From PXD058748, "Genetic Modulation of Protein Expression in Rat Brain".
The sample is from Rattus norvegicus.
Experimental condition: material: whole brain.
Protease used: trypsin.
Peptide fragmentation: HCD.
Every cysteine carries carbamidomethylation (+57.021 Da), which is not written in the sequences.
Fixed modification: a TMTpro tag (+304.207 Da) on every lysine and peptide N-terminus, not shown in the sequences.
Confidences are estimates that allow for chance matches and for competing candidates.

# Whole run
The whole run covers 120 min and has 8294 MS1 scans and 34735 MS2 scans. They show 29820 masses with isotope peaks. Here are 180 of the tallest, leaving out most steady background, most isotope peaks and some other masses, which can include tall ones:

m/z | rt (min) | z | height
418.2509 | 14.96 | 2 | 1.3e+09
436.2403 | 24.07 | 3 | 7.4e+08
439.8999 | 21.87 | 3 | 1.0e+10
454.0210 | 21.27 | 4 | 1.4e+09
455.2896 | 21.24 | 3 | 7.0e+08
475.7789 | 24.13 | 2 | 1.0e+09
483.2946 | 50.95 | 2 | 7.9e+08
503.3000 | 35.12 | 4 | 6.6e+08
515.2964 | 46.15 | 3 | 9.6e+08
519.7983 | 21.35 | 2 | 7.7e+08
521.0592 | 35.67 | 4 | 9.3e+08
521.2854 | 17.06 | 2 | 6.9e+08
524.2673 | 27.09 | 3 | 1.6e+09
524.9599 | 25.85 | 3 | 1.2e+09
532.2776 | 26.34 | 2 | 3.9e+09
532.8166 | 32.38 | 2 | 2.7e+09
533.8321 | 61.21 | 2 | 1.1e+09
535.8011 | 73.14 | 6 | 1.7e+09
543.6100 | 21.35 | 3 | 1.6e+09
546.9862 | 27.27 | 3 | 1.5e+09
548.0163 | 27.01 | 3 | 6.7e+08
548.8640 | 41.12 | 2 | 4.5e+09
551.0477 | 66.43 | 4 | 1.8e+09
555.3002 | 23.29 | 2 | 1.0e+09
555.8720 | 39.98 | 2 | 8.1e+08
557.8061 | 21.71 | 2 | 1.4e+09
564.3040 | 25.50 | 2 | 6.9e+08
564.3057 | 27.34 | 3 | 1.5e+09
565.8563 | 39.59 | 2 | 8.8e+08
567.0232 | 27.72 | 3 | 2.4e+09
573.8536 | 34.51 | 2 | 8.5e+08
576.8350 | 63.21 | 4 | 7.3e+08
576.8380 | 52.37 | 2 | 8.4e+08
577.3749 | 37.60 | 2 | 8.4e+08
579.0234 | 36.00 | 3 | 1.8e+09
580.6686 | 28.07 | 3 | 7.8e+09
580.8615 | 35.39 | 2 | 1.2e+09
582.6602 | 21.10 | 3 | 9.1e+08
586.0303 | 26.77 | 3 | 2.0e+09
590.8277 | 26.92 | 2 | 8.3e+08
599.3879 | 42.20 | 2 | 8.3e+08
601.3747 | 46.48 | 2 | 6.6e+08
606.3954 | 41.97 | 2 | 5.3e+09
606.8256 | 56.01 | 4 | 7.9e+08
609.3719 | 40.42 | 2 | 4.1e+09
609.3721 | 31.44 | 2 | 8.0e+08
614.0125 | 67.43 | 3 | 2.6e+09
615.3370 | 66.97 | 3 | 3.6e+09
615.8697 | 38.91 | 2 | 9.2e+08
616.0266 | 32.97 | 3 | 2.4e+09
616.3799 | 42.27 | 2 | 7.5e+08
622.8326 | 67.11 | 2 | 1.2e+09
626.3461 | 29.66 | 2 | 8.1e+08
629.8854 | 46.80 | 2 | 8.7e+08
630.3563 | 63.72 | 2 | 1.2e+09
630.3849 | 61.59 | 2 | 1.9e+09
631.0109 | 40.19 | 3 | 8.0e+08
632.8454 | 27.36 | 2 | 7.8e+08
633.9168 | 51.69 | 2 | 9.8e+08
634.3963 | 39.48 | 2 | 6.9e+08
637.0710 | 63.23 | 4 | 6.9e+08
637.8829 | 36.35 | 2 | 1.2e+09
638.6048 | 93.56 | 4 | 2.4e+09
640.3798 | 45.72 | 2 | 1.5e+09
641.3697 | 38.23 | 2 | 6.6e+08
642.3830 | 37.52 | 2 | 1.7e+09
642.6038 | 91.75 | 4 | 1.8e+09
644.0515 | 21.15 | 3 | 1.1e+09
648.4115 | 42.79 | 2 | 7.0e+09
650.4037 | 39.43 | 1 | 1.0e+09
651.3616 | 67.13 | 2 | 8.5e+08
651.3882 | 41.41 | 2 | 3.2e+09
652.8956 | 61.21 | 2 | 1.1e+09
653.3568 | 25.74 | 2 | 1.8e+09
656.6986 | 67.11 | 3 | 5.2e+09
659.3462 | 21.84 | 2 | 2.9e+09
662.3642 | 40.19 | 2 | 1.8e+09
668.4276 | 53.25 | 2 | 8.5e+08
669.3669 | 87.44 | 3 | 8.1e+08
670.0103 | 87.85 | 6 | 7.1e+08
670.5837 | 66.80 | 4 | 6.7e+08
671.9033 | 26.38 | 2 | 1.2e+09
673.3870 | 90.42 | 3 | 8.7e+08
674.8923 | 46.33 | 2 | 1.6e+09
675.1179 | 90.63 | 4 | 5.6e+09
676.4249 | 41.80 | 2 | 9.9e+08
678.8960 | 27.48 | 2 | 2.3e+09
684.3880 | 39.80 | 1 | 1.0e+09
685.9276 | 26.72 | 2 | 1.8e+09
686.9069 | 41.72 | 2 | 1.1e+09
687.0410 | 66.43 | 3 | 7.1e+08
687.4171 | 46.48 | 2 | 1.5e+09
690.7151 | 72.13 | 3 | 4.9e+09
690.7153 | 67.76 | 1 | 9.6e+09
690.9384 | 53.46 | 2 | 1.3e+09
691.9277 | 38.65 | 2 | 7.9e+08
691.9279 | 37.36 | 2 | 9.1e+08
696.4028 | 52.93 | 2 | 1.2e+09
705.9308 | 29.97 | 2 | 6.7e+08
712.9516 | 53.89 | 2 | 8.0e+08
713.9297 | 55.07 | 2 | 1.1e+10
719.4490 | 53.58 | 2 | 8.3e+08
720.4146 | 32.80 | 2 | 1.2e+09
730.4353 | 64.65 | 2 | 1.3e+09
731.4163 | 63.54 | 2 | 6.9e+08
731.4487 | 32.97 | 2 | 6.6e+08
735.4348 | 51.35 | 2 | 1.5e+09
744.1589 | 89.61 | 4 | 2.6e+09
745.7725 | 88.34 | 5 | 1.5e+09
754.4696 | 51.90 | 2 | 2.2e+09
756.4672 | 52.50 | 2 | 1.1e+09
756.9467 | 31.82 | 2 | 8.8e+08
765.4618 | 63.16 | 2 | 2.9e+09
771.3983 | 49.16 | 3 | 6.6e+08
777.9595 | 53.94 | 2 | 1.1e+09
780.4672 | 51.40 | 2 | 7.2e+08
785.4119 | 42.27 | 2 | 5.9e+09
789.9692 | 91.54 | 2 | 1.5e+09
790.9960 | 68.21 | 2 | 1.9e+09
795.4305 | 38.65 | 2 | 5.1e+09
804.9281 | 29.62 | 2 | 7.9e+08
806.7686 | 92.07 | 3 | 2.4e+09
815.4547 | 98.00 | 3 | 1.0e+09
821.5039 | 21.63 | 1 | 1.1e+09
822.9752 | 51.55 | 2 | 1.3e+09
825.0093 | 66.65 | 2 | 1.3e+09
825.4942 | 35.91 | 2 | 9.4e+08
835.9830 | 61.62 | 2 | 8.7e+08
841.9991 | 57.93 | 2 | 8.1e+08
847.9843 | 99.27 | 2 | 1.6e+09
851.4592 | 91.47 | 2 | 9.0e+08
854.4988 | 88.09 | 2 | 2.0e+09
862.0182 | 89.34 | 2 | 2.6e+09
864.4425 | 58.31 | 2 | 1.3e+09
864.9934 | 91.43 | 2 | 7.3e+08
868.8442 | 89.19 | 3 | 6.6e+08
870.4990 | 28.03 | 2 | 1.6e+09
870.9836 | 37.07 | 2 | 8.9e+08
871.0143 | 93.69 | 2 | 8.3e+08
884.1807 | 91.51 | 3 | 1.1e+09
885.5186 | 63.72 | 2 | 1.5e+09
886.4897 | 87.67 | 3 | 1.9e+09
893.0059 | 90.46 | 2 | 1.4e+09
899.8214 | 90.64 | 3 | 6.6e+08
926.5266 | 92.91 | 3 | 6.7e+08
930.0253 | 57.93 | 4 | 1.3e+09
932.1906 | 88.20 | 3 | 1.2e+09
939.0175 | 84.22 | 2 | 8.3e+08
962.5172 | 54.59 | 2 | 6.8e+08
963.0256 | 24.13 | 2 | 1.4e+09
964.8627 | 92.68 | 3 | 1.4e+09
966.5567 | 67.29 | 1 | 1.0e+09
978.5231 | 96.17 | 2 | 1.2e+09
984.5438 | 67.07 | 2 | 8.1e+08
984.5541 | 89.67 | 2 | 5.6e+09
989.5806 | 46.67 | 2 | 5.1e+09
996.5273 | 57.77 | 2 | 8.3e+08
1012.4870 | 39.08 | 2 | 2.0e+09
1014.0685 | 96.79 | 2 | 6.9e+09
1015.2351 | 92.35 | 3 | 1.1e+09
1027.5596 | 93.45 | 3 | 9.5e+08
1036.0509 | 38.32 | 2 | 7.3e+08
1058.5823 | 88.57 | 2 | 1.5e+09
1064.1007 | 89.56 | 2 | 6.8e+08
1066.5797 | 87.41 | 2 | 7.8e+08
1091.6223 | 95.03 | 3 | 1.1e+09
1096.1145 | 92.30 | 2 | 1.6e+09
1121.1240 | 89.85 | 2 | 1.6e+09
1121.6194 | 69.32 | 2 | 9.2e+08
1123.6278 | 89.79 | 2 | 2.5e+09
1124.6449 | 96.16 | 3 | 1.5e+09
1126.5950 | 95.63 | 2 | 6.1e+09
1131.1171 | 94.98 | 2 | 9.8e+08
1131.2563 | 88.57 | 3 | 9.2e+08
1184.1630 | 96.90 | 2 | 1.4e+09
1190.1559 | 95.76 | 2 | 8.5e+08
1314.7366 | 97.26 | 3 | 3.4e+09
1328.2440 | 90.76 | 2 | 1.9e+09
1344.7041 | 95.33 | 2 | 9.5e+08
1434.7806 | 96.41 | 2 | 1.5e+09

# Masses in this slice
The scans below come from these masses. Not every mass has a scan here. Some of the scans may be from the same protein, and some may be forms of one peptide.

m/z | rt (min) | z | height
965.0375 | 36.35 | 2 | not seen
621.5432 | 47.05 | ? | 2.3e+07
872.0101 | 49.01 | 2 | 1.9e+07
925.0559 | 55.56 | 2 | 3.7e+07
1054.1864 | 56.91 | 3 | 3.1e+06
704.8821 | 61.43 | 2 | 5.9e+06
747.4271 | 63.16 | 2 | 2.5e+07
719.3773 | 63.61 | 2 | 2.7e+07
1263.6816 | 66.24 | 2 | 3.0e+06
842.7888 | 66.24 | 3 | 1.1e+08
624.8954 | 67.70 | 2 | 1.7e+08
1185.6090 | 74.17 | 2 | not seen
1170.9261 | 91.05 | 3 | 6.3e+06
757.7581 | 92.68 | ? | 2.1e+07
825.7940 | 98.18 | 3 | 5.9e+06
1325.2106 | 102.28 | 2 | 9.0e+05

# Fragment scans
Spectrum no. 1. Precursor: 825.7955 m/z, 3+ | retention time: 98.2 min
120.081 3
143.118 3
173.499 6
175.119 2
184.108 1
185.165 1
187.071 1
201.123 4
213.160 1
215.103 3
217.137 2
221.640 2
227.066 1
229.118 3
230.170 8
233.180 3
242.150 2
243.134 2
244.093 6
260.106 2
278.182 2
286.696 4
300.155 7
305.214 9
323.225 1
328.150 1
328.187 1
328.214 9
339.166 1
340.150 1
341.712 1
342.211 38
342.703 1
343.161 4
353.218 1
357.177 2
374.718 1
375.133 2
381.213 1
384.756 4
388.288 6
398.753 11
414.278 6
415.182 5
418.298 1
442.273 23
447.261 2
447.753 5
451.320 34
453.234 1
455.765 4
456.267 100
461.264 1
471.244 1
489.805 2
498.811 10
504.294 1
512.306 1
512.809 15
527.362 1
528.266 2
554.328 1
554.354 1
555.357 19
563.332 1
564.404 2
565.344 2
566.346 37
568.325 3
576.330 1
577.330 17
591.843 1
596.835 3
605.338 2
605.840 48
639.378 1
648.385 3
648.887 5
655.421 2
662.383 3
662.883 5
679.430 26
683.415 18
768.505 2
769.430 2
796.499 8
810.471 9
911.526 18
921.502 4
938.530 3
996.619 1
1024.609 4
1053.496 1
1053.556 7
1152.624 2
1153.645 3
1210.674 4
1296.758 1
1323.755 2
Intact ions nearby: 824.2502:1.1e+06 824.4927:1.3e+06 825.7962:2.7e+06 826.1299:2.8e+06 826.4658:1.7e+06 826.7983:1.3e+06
Top candidate: HLQIDIEGLVDQMIDK (confidence 0.99)
Source protein: Protein diaphanous homolog 1 (Diaph1, F1M775)
Fragment annotation:
internal LV-CO: 185.17
internal EG: 187.07
internal ID-CO: 201.12
internal LV: 213.16
internal VD: 215.10
b1(2+): 221.64
internal ID: 229.12
internal LQ: 242.15
internal IE: 243.13
internal DQ: 244.09
internal QM: 260.11
b2(2+): 278.18
internal IEG: 300.16
cleaved tag: 305.21
internal LVD: 328.19
b3(2+): 342.21
internal VDQ: 343.16
internal QID: 357.18
internal DQM: 375.13
b4(2+): 398.75
a1: 414.28
internal DIEG: 415.18
b1: 442.27
b5-H2O(2+): 447.26
b5-NH3(2+): 447.75
y1: 451.32
b5(2+): 456.27
internal IDIE: 471.24
b6-NH3(2+): 504.29
b6(2+): 512.81
a2: 527.36
b2: 555.36
y2: 566.35
b7-H2O(2+): 568.33
b7(2+): 577.33
b8-H2O(2+): 596.84
b8(2+): 605.84
a3: 655.42
b9(2+): 662.38
b9(2+) isotope: 662.88
y3: 679.43
b3: 683.42
a4: 768.51
b11(2+): 769.43
b4: 796.50
y4: 810.47
b5: 911.53
y5-NH3: 921.50
y5: 938.53
a6: 996.62
b6: 1024.61
y6: 1053.56
y7: 1152.62
b7: 1153.65
b8: 1210.67
b9: 1323.76

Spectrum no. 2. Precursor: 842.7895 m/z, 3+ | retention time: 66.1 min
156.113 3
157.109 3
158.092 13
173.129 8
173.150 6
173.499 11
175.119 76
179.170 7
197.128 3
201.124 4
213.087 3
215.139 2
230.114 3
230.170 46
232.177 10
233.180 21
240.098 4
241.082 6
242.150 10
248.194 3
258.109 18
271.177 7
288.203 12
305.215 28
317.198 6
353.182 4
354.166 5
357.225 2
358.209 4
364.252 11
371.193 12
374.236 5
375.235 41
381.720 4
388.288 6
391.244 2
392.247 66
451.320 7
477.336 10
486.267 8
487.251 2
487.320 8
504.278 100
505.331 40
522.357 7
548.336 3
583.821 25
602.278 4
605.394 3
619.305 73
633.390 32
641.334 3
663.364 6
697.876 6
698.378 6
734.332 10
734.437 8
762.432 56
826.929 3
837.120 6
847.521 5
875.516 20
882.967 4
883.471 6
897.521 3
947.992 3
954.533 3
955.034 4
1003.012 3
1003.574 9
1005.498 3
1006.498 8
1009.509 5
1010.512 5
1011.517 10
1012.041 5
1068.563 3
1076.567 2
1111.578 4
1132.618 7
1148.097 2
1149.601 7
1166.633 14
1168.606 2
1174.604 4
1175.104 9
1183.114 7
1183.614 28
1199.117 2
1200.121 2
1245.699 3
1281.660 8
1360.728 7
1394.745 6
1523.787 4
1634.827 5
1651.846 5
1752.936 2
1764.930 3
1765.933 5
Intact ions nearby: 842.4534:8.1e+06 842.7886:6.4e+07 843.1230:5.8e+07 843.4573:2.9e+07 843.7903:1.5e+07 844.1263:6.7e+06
Top candidate: SIQEIQELDKDDESLR (confidence 0.99)
Source protein: Rho GDP-dissociation inhibitor 1 (Arhgdia, Q5XI73)
Fragment annotation:
y1-H2O: 157.11
y1-NH3: 158.09
internal SL-CO: 173.13
y1: 175.12
internal SL: 201.12
internal QE-CO: 230.11
internal QE-H2O: 240.10
internal IQ: 242.15
internal QE: 258.11
y2-NH3: 271.18
y2: 288.20
cleaved tag: 305.22
internal IQE-H2O: 353.18
y3-H2O: 357.23
y3-NH3: 358.21
a1: 364.25
internal IQE: 371.19
y3: 375.24
b1: 392.25
a2: 477.34
y4-H2O: 486.27
y4-NH3: 487.25
b2-H2O: 487.32
y4: 504.28
b2: 505.33
internal DK: 548.34
y7(2+): 583.82
y5-NH3: 602.28
a3: 605.39
y5: 619.31
b3: 633.39
y8(2+): 641.33
internal DKD: 663.36
y9(2+): 697.88
y9(2+) isotope: 698.38
y6: 734.33
a4: 734.44
b4: 762.43
precursor-NH3(3+): 837.12
a5: 847.52
b5: 875.52
y12(2+): 882.97
y12(2+) isotope: 883.47
b11(2+): 954.53
b11(2+) isotope: 955.03
y14-NH3(2+): 1003.01
b6: 1003.57
y14(2+): 1011.52
b12(2+): 1012.04
b13(2+): 1076.57
b14-NH3(2+): 1111.58
b7: 1132.62
y7-NH3: 1149.60
y7: 1166.63
b8: 1245.70
y8: 1281.66
b9: 1360.73
y9: 1394.75
y10: 1523.79
y11-NH3: 1634.83
y11: 1651.85
y12: 1764.93
y12 isotope: 1765.93

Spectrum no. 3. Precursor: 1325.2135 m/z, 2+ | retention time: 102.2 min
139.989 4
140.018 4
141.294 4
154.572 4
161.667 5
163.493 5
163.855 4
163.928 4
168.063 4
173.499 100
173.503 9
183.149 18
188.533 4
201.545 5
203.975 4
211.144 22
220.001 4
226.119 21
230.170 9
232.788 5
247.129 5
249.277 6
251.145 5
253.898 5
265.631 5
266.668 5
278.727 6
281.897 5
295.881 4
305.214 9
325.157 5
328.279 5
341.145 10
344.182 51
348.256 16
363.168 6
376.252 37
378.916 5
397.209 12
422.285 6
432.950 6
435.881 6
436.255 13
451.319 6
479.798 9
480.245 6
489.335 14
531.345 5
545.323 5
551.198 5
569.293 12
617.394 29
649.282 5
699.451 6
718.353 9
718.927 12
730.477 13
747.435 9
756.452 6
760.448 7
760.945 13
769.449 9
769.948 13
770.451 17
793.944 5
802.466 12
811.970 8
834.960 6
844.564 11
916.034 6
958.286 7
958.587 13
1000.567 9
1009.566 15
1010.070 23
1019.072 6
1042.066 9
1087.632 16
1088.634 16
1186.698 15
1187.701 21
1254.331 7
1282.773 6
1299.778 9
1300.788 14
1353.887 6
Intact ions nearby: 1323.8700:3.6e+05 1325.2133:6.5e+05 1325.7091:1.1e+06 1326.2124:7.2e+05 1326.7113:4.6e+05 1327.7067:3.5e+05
Top candidate: ALQLLDEVLHTM[Oxidation]PIADPQPLD (confidence 0.99)
Source protein: Mothers against decapentaplegic homolog 4 (Smad4, O70437)
Fragment annotation:
y2: 247.13
cleaved tag: 305.21
internal DPQ: 341.15
y3: 344.18
a1: 348.26
b1: 376.25
internal PIAD: 397.21
internal PQPL: 436.26
b2: 489.34
y5: 569.29
b3: 617.39
b10(2+): 718.93
b4: 730.48
b11-H2O(2+): 760.45
b11(2+): 769.45
b11(2+) isotope: 769.95
b11(2+) 2nd isotope: 770.45
b6: 958.59
b7: 1087.63
b7 isotope: 1088.63
b8: 1186.70
b8 isotope: 1187.70
b9: 1299.78
b9 isotope: 1300.79

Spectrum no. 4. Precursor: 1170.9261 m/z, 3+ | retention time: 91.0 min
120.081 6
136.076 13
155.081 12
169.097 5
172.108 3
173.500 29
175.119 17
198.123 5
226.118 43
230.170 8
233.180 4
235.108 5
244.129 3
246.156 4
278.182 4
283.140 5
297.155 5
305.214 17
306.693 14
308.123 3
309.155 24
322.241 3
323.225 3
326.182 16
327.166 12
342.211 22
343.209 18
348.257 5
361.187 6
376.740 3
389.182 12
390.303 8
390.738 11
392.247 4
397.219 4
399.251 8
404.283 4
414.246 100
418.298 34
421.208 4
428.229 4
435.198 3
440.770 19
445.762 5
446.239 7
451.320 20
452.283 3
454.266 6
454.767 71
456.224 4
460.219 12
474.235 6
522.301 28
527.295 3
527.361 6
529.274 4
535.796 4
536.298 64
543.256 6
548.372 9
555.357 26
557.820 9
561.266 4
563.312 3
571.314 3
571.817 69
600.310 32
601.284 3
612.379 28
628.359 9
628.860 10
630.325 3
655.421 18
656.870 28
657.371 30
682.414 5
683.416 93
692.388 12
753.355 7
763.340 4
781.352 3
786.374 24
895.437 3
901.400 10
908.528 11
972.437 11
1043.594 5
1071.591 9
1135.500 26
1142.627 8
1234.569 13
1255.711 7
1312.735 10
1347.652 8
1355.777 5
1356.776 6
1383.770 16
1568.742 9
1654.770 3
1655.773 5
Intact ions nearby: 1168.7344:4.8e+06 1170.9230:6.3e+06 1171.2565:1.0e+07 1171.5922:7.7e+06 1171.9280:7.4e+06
Top candidate: LHGAPQYALGAPGATFSGYLVYADADADAPAR (confidence 0.99)
Source protein: Complement C1q tumor necrosis factor-related protein 4 (C1qtnf4, A6HN85)
Fragment annotation:
immonium F: 120.08
immonium Y: 136.08
internal PG: 155.08
internal AP: 169.10
y3(2+): 172.11
y1: 175.12
internal PQ-CO: 198.12
internal PQ: 226.12
internal YA: 235.11
y2: 246.16
b2(2+): 278.18
internal GAPG: 283.14
internal APQ: 297.16
cleaved tag: 305.21
b3(2+): 306.69
internal SGY: 308.12
y3-NH3: 326.18
internal PGAT: 327.17
b4(2+): 342.21
y3: 343.21
internal PQY: 389.18
a1: 390.30
b5(2+): 390.74
y4-NH3: 397.22
y4: 414.25
b1: 418.30
internal SGYL: 421.21
b6-H2O(2+): 445.76
b6(2+): 454.77
internal APQY: 460.22
internal PGATF: 474.24
b7-H2O(2+): 527.30
a2: 527.36
y5: 529.27
b7(2+): 536.30
b2: 555.36
internal PGATFS: 561.27
b8(2+): 571.82
y6: 600.31
b3: 612.38
b9(2+): 628.36
b9(2+) isotope: 628.86
internal PQYALG: 630.33
a4: 655.42
b10(2+): 656.87
b10(2+) isotope: 657.37
b4: 683.42
b11(2+): 692.39
y8: 786.37
y9: 901.40
b6: 908.53
y10: 972.44
a7: 1043.59
b7: 1071.59
y11: 1135.50
b8: 1142.63
y12: 1234.57
b9: 1255.71
b10: 1312.74
y13: 1347.65
a11: 1355.78
a11 isotope: 1356.78
b11: 1383.77
y16: 1654.77
y16 isotope: 1655.77

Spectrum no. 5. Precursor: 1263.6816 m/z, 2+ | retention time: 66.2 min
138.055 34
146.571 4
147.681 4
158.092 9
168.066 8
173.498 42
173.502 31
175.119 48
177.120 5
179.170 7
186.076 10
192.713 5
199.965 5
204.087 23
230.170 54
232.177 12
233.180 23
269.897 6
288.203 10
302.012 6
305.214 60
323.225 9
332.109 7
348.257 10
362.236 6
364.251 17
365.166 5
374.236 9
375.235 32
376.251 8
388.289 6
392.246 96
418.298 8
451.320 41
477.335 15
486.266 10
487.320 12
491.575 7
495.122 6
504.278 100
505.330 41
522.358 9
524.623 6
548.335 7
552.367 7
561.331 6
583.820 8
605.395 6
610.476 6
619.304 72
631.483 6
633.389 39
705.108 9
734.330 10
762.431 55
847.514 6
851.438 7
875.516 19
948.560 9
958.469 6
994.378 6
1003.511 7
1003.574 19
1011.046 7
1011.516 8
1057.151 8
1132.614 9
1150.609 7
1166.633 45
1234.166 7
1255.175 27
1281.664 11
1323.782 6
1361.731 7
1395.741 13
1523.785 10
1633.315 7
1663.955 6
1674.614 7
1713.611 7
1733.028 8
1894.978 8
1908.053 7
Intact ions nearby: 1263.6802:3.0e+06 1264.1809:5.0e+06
Same neutral mass as scan 2, at another charge and at about the same time. Shared peaks include that scan's y3, y4, y5, y6, y7, y8, y10 and y14(2+).
Top candidate: SIQEIQELDKDDESLR (confidence 0.99)
Source protein: Rho GDP-dissociation inhibitor 1 (Arhgdia, Q5XI73)
Fragment annotation:
y1-NH3: 158.09
y1: 175.12
y2: 288.20
cleaved tag: 305.21
internal DES: 332.11
a1: 364.25
y3: 375.24
b1: 392.25
a2: 477.34
y4-H2O: 486.27
b2-H2O: 487.32
y4: 504.28
b2: 505.33
internal DK: 548.34
a3: 605.40
y5: 619.30
b3: 633.39
y6: 734.33
b4: 762.43
b5: 875.52
b6: 1003.57
y14(2+): 1011.52
b7: 1132.61
y7: 1166.63
precursor-NH3(2+): 1255.18
y8: 1281.66
y10: 1523.79
b11: 1908.05

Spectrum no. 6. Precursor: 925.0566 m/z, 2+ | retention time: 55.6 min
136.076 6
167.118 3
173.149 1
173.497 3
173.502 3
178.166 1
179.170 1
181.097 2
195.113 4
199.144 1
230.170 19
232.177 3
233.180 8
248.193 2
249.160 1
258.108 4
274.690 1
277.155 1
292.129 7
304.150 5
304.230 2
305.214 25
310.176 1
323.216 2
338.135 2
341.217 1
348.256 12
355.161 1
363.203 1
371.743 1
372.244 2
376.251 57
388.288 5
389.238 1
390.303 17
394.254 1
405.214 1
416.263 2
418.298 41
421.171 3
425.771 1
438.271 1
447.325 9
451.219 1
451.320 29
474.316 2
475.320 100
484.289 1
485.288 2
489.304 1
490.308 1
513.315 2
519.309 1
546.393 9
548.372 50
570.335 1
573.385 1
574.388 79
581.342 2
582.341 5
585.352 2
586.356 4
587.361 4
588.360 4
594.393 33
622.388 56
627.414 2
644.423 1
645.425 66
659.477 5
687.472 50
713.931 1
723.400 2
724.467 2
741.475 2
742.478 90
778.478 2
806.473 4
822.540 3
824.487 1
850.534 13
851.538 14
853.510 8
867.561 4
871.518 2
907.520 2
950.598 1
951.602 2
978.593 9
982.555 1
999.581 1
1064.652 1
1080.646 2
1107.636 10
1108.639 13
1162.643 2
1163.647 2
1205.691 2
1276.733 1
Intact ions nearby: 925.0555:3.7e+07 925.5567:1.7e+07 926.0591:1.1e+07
Top candidate: AVVIYQEPPPK (confidence 0.99)
Source protein: Long-chain-fatty-acid--CoA ligase ACSBG1 (Acsbg1, Q924N5)
Fragment annotation:
immonium Y: 136.08
internal PP-CO: 167.12
internal PP: 195.11
internal VV: 199.14
internal IY-CO: 249.16
internal QE: 258.11
internal IY: 277.16
internal YQ: 292.13
cleaved tag: 305.21
a1: 348.26
internal QEP: 355.16
b1: 376.25
internal IYQ: 405.21
internal YQE: 421.17
a2: 447.33
y1: 451.32
b2: 475.32
a3: 546.39
y2: 548.37
b3: 574.39
y3-H2O: 627.41
y3: 645.43
a4: 659.48
b4: 687.47
y4-H2O: 724.47
y4: 742.48
a5: 822.54
b5: 850.53
b5 isotope: 851.54
y5-H2O: 853.51
y5: 871.52
a6: 950.60
b6: 978.59
y6-NH3: 982.56
y6: 999.58
b7: 1107.64
b7 isotope: 1108.64
y7: 1162.64
y7 isotope: 1163.65

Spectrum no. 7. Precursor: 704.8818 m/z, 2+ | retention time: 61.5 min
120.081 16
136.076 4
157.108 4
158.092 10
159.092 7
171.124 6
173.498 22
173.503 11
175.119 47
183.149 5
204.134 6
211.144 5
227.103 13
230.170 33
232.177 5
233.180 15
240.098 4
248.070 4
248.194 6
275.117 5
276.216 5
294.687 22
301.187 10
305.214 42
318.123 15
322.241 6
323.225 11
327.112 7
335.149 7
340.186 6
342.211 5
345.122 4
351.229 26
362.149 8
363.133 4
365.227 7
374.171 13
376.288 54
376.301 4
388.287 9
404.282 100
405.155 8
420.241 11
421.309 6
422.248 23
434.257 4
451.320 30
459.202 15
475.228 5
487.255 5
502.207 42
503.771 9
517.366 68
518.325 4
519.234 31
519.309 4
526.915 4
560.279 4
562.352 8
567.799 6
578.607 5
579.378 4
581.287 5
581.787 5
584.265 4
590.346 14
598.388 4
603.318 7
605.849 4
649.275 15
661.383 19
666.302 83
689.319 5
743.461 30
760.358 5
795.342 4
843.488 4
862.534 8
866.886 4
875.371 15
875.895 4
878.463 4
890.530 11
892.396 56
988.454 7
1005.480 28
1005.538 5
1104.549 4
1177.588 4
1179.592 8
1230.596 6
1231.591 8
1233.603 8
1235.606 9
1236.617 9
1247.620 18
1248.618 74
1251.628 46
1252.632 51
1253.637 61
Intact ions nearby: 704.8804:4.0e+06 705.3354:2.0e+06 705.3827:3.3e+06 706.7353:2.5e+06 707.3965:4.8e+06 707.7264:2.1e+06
Top candidate: VLPEFPSCR (confidence 0.99)
Source protein: Leucine rich repeat containing 40 (Lrrc40, A0A8I6GL58)
Fragment annotation:
immonium F: 120.08
y1-H2O: 157.11
y1-NH3: 158.09
y1: 175.12
internal LP-CO: 183.15
internal LP: 211.14
internal PE: 227.10
internal SC: 248.07
cleaved tag: 305.21
y2-NH3: 318.12
internal PSC-H2O: 327.11
y2: 335.15
internal LPE: 340.19
internal PSC: 345.12
internal PEF: 374.17
a1: 376.29
b1: 404.28
y3-NH3: 405.16
internal LPEF: 487.26
y4-NH3: 502.21
b2: 517.37
y4: 519.23
y5-NH3: 649.28
y5: 666.30
b4: 743.46
y6: 795.34
a5: 862.53
y7-NH3: 875.37
b5: 890.53
y7: 892.40
y8-NH3: 988.45
y8: 1005.48

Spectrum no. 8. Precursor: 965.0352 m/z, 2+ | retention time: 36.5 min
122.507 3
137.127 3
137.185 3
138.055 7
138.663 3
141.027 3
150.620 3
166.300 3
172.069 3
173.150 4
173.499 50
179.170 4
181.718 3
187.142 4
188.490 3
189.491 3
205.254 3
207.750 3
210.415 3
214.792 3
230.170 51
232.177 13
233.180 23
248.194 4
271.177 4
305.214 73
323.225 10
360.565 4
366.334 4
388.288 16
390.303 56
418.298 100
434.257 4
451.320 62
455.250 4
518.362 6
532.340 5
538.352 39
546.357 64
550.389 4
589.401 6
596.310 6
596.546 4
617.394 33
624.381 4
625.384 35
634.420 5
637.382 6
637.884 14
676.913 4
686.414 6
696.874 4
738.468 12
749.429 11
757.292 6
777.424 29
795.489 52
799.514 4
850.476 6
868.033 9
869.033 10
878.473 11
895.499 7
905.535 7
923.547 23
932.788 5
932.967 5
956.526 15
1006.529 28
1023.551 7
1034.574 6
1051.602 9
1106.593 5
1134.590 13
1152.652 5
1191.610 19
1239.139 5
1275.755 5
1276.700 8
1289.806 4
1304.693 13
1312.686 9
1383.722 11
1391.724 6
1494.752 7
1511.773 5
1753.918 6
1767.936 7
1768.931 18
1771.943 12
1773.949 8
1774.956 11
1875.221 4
Top candidate: IQACTQQGLSSK (confidence 0.99)
Source protein: FRY microtubule binding protein (Fry, A0A096MKB4)
Fragment annotation:
cleaved tag: 305.21
a1: 390.30
b1: 418.30
y1: 451.32
a2: 518.36
y2: 538.35
b2: 546.36
a3: 589.40
b3: 617.39
y3: 625.38
y4: 738.47
a4: 749.43
b4: 777.42
y5: 795.49
a5: 850.48
b5: 878.47
y6-H2O: 905.54
y6: 923.55
precursor-NH3(2+): 956.53
b6: 1006.53
y7-NH3: 1034.57
y7: 1051.60
a7: 1106.59
b7: 1134.59
y8: 1152.65
b8: 1191.61
a9: 1276.70
b9: 1304.69
y9: 1312.69
y10: 1383.72
b10: 1391.72
y11-NH3: 1494.75
y11: 1511.77

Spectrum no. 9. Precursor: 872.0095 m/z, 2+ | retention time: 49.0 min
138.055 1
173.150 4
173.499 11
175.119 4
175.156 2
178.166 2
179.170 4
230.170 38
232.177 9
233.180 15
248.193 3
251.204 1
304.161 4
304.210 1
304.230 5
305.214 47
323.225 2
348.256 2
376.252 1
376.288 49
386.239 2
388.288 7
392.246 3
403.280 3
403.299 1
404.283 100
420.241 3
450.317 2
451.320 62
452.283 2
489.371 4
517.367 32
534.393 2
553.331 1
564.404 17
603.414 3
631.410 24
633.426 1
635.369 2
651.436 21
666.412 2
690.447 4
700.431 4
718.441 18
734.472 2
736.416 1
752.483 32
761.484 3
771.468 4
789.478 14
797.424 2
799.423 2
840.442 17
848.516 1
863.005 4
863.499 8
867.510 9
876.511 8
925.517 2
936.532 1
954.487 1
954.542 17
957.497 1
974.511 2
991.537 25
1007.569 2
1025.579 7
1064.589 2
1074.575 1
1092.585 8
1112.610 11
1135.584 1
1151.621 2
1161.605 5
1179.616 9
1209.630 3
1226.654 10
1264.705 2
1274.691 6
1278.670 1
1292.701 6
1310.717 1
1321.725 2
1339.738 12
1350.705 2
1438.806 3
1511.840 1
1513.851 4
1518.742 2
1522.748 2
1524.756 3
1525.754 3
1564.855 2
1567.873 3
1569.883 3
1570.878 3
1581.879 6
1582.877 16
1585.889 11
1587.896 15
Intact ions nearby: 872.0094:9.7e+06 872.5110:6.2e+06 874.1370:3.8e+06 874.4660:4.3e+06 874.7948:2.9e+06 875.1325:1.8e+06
Top candidate: VLNSASDTSLK (confidence 0.99)
Source protein: Pleckstrin and Sec7 domain containing 2 (Psd2, A0ABK0L6K1)
Fragment annotation:
cleaved tag: 305.21
a1: 376.29
b1: 404.28
y1: 451.32
a2: 489.37
b2: 517.37
y2: 564.40
a3: 603.41
b3: 631.41
y3-H2O: 633.43
y3: 651.44
a4: 690.45
b4-H2O: 700.43
b4: 718.44
y4-H2O: 734.47
y4: 752.48
a5: 761.48
b5-H2O: 771.47
b5: 789.48
a6: 848.52
precursor-H2O(2+): 863.01
precursor-NH3(2+): 863.50
y5: 867.51
b6: 876.51
y6-H2O: 936.53
y6: 954.54
b7-NH3: 974.51
b7: 991.54
y7-H2O: 1007.57
y7: 1025.58
a8: 1064.59
b8-H2O: 1074.58
b8: 1092.59
y8: 1112.61
a9: 1151.62
b9-H2O: 1161.61
b9: 1179.62
y9-NH3: 1209.63
y9: 1226.65
a10: 1264.71
b10-H2O: 1274.69
b10: 1292.70
y10-H2O: 1321.73
y10: 1339.74

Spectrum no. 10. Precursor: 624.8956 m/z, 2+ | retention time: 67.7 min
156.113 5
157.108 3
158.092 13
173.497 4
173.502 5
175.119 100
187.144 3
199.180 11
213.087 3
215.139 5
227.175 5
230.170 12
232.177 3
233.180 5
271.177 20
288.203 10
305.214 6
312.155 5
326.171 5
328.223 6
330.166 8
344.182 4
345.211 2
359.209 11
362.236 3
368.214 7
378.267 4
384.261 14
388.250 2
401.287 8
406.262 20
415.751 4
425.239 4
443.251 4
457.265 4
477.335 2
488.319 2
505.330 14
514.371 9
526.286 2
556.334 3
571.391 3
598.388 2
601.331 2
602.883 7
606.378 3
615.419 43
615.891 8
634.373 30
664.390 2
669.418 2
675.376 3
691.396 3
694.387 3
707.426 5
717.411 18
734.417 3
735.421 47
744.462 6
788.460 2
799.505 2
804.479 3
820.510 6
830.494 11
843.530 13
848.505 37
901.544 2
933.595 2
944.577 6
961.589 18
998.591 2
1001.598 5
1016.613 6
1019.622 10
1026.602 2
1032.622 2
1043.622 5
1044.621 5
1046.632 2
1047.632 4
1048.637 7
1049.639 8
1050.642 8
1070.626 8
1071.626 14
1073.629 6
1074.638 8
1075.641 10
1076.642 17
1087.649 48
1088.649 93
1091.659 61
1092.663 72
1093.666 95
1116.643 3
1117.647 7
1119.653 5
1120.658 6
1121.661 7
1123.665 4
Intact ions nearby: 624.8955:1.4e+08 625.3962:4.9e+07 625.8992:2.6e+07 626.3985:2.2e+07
Top candidate: TVETLLLR (confidence 0.99)
Source protein: Complex I assembly factor ACAD9, mitochondrial (Acad9, B1WC61)
Fragment annotation:
y1-H2O: 157.11
y1-NH3: 158.09
y1: 175.12
y2-NH3: 271.18
y2: 288.20
cleaved tag: 305.21
internal VET-H2O: 312.16
internal ETL-H2O: 326.17
internal TLL: 328.22
internal VET: 330.17
internal ETL: 344.18
a1: 378.27
y3-NH3: 384.26
y3: 401.29
b1: 406.26
internal VETL: 443.25
internal ETLL: 457.27
a2: 477.34
b2: 505.33
y4: 514.37
y5-NH3: 598.39
a3: 606.38
y5: 615.42
precursor-H2O(2+): 615.89
b3: 634.37
a4: 707.43
b4-H2O: 717.41
b4: 735.42
y6: 744.46
a5: 820.51
b5-H2O: 830.49
y7: 843.53
b5: 848.51
a6: 933.60
b6: 961.59

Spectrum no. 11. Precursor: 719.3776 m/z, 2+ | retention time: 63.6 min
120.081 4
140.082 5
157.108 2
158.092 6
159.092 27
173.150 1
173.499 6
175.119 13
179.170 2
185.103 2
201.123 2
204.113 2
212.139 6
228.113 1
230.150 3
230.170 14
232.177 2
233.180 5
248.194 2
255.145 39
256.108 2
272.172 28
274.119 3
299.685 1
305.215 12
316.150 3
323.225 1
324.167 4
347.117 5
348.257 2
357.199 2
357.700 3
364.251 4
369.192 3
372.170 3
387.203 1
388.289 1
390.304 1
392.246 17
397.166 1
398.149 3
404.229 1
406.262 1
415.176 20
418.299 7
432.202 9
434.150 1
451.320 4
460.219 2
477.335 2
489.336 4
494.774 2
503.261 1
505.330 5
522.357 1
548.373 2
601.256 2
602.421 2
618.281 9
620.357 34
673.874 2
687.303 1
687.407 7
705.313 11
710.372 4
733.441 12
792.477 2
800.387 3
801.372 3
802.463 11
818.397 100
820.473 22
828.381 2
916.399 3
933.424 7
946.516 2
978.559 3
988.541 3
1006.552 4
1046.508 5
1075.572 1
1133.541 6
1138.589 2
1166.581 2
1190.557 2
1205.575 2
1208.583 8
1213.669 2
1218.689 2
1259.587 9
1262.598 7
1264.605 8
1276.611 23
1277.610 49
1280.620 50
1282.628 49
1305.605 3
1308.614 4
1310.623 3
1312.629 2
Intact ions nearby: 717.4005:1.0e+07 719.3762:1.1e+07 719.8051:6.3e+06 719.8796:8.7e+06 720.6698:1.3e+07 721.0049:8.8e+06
Top candidate: SLDLSWCPR (confidence 0.99)
Source protein: F-box/LRR-repeat protein 16 (Fbxl16, Q5MJ12)
Fragment annotation:
y1-H2O: 157.11
y1-NH3: 158.09
immonium W: 159.09
y1: 175.12
internal LS: 201.12
y2-NH3: 255.15
internal SW-H2O: 256.11
y2: 272.17
internal SW: 274.12
cleaved tag: 305.22
internal DLS: 316.15
internal WC: 347.12
a1: 364.25
internal LSW-H2O: 369.19
internal LSW: 387.20
b1: 392.25
y3-NH3: 415.18
y3: 432.20
internal SWC: 434.15
a2: 477.34
b2: 505.33
y4-NH3: 601.26
y4: 618.28
b3: 620.36
y5-H2O: 687.30
y5: 705.31
precursor-H2O(2+): 710.37
b4: 733.44
a5: 792.48
y6-H2O: 800.39
y6-NH3: 801.37
b5-H2O: 802.46
y6: 818.40
b5: 820.47
y7-NH3: 916.40
y7: 933.42
a6: 978.56
b6-H2O: 988.54
b6: 1006.55
y8: 1046.51
a7: 1138.59
b7: 1166.58

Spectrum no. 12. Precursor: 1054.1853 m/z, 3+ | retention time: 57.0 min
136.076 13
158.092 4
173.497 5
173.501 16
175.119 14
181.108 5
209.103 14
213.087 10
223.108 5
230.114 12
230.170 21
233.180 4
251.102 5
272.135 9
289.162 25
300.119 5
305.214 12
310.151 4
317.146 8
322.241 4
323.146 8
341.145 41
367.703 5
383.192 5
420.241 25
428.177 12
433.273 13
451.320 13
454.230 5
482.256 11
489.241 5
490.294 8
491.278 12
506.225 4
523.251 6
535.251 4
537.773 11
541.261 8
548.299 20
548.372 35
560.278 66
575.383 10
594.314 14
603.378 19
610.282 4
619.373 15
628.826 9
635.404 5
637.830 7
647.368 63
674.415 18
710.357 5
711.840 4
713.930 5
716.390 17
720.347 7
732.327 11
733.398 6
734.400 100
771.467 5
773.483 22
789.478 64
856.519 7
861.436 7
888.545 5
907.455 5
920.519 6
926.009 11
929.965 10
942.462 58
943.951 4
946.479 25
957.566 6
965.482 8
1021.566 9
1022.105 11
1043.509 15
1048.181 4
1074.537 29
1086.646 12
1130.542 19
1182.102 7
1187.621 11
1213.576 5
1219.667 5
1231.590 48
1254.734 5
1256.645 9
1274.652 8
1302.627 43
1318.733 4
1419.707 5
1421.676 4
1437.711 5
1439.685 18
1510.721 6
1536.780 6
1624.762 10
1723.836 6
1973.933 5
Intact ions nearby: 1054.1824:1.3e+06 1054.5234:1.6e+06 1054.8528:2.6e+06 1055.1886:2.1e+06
Top candidate: DAGVSPDQISYVNAHATSTPLGDAAENR (confidence 0.99)
Source protein: 3-oxoacyl-[acyl-carrier-protein] synthase, mitochondrial (Oxsm, G3V6R7)
Fragment annotation:
immonium Y: 136.08
y1-NH3: 158.09
y1: 175.12
internal AH-CO: 181.11
internal AH: 209.10
internal PD: 213.09
internal SY-CO: 223.11
internal SY: 251.10
y2-NH3: 272.14
y2: 289.16
internal SPD: 300.12
cleaved tag: 305.21
internal HAT: 310.15
internal NAH: 323.15
internal PDQ: 341.15
internal PLGD: 383.19
b1: 420.24
internal SPDQ: 428.18
internal PDQI: 454.23
y4: 489.24
b2: 491.28
internal PDQIS: 541.26
b3: 548.30
y5: 560.28
a4: 619.37
b4: 647.37
y14-NH3(2+): 711.84
b5-H2O: 716.39
y14(2+): 720.35
y7: 732.33
b5: 734.40
b15(2+): 929.97
y9: 942.46
y18(2+): 943.95
b7: 946.48
b16(2+): 965.48
y10: 1043.51
precursor-H2O(3+): 1048.18
b8: 1074.54
y11: 1130.54
b9: 1187.62
y12-H2O: 1213.58
y12: 1231.59
b10-H2O: 1256.65
b10: 1274.65
y13: 1302.63
b11-H2O: 1419.71
y14-H2O: 1421.68
b11: 1437.71
y14: 1439.69
y15: 1510.72
b12: 1536.78
y16: 1624.76
y17: 1723.84
y19: 1973.93

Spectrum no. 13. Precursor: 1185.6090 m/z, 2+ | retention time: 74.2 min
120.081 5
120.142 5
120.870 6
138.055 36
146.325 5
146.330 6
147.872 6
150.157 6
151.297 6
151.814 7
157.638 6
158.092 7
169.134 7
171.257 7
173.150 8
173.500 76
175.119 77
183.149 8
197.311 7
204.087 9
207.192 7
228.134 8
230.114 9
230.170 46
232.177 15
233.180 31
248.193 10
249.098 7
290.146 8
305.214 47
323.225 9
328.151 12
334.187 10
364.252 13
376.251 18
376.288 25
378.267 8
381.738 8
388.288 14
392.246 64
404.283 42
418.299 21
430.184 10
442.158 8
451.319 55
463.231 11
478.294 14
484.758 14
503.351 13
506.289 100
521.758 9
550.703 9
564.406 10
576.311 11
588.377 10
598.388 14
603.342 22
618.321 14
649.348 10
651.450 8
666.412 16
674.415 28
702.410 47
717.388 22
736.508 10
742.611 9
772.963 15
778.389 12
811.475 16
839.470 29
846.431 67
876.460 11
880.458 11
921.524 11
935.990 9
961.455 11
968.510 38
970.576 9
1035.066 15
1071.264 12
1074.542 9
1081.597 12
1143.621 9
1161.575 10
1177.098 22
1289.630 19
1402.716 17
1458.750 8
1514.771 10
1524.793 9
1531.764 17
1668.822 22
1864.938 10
Top candidate: SNPVHEIQSLDEVTNLDR (confidence 0.99)
Source protein: Endoplasmic reticulum resident protein 44 (Erp44, A6KJF6)
Fragment annotation:
y1-NH3: 158.09
y1: 175.12
internal NL: 228.13
y2: 290.15
cleaved tag: 305.21
internal PVH: 334.19
a1: 364.25
b1: 392.25
internal PVHE: 463.23
a2: 478.29
b2: 506.29
internal PVHEI: 576.31
b3: 603.34
y5: 618.32
a4: 674.42
b4: 702.41
y6: 717.39
a5: 811.48
b5: 839.47
y7: 846.43
y8: 961.46
b6: 968.51
y9: 1074.54
b7: 1081.60
y10: 1161.58
precursor-NH3(2+): 1177.10
y11: 1289.63
y12: 1402.72
b11: 1524.79
y13: 1531.76
y14: 1668.82
y16: 1864.94

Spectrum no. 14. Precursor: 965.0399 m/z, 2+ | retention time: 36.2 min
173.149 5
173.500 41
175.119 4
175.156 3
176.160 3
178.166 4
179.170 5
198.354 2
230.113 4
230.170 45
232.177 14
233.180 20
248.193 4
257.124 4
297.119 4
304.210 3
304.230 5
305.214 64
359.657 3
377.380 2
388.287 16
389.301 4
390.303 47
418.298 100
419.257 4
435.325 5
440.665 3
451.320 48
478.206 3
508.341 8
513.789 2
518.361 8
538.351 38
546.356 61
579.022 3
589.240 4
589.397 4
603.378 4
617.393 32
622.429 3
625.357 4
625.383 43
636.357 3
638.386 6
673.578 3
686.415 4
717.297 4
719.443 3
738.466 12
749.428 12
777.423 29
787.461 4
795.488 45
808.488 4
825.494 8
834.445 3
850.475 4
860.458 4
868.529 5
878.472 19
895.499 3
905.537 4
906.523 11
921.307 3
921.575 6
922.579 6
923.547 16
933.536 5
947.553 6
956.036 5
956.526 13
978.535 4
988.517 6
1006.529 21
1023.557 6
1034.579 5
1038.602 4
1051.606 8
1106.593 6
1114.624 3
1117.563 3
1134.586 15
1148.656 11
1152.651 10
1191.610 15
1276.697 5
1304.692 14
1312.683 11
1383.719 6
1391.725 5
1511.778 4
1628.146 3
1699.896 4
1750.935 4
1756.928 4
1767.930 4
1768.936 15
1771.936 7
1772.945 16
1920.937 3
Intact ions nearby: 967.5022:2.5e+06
The same precursor as scan 8 and at about the same time. Shared peaks include scan 8's y4, y5, y6, y7, y8, y9, y10 and y11.
Top candidate: IQACTQQGLSSK (confidence 0.99)
Source protein: FRY microtubule binding protein (Fry, A0A096MKB4)
Fragment annotation:
internal TQ: 230.11
internal QQ: 257.12
cleaved tag: 305.21
a1: 390.30
b1: 418.30
y1: 451.32
a2: 518.36
y2: 538.35
b2: 546.36
a3: 589.40
b3: 617.39
y3: 625.38
y4: 738.47
a4: 749.43
b4: 777.42
y5: 795.49
a5: 850.48
b5-H2O: 860.46
b5: 878.47
y6-H2O: 905.54
y6-NH3: 906.52
y6: 923.55
precursor-H2O(2+): 956.04
precursor-NH3(2+): 956.53
a6: 978.54
b6-H2O: 988.52
b6: 1006.53
y7-NH3: 1034.58
y7: 1051.61
a7: 1106.59
b7-NH3: 1117.56
b7: 1134.59
y8: 1152.65
b8: 1191.61
a9: 1276.70
b9: 1304.69
y9: 1312.68
y10: 1383.72
b10: 1391.73
y11: 1511.78

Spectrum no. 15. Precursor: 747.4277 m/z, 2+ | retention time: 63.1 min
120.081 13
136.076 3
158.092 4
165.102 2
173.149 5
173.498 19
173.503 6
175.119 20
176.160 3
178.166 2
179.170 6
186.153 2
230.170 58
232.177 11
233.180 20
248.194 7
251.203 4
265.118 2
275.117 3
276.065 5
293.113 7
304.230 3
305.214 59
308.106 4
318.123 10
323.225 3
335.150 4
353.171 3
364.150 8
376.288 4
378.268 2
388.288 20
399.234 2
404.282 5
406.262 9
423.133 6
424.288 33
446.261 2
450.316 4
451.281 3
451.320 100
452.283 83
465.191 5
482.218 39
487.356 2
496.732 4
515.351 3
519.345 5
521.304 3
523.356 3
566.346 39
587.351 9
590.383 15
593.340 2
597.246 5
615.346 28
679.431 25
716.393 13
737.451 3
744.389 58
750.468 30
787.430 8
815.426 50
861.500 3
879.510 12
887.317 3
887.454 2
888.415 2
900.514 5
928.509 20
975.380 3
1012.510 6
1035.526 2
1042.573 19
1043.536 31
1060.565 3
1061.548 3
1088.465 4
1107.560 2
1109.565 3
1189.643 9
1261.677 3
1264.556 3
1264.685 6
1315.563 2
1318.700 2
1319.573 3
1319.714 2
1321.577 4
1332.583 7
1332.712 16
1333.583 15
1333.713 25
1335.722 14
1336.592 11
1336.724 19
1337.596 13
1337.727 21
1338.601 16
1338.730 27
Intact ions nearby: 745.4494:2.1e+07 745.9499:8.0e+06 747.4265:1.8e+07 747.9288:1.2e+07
Top candidate: FYEALDK (confidence 0.99)
Source protein: Long-chain-fatty-acid--CoA ligase ACSBG1 (Acsbg1, Q924N5)
Fragment annotation:
immonium F: 120.08
immonium Y: 136.08
internal YE-CO: 265.12
internal YE: 293.11
cleaved tag: 305.21
internal YEA: 364.15
a1: 424.29
y1: 451.32
b1: 452.28
y2: 566.35
a2: 587.35
b2: 615.35
y3: 679.43
a3: 716.39
b3: 744.39
y4: 750.47
a4: 787.43
b4: 815.43
y5-H2O: 861.50
y5: 879.51
a5: 900.51
b5: 928.51
y6: 1042.57
b6: 1043.54

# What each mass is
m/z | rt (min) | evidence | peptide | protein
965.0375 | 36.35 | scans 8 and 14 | IQACTQQGLSSK | Fry
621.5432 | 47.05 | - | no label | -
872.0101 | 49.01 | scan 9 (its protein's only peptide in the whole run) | VLNSASDTSLK | Psd2 (rests on one peptide)
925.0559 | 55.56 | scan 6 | AVVIYQEPPPK | Acsbg1
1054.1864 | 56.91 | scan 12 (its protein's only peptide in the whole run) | DAGVSPDQISYVNAHATSTPLGDAAENR | Oxsm (rests on one peptide)
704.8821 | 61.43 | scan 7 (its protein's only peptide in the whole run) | VLPEFPSCR | Lrrc40 (rests on one peptide)
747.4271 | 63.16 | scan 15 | FYEALDK | Acsbg1
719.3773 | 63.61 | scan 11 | SLDLSWCPR | Fbxl16
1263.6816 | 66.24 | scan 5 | SIQEIQELDKDDESLR | Arhgdia
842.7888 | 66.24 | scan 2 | SIQEIQELDKDDESLR | Arhgdia
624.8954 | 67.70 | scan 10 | TVETLLLR | Acad9
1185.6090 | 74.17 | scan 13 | SNPVHEIQSLDEVTNLDR | Erp44
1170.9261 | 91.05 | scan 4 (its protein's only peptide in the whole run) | LHGAPQYALGAPGATFSGYLVYADADADAPAR | C1qtnf4 (rests on one peptide)
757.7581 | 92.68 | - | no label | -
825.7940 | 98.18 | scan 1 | HLQIDIEGLVDQMIDK | Diaph1
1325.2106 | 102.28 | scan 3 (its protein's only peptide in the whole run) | ALQLLDEVLHTM[Oxidation]PIADPQPLD | Smad4 (rests on one peptide)

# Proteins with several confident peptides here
- Scans 6 and 15: 2 peptides of Long-chain-fatty-acid--CoA ligase ACSBG1 (Acsbg1, Q924N5). These scans cover residues 106-112 and 228-238 of its 721 residues.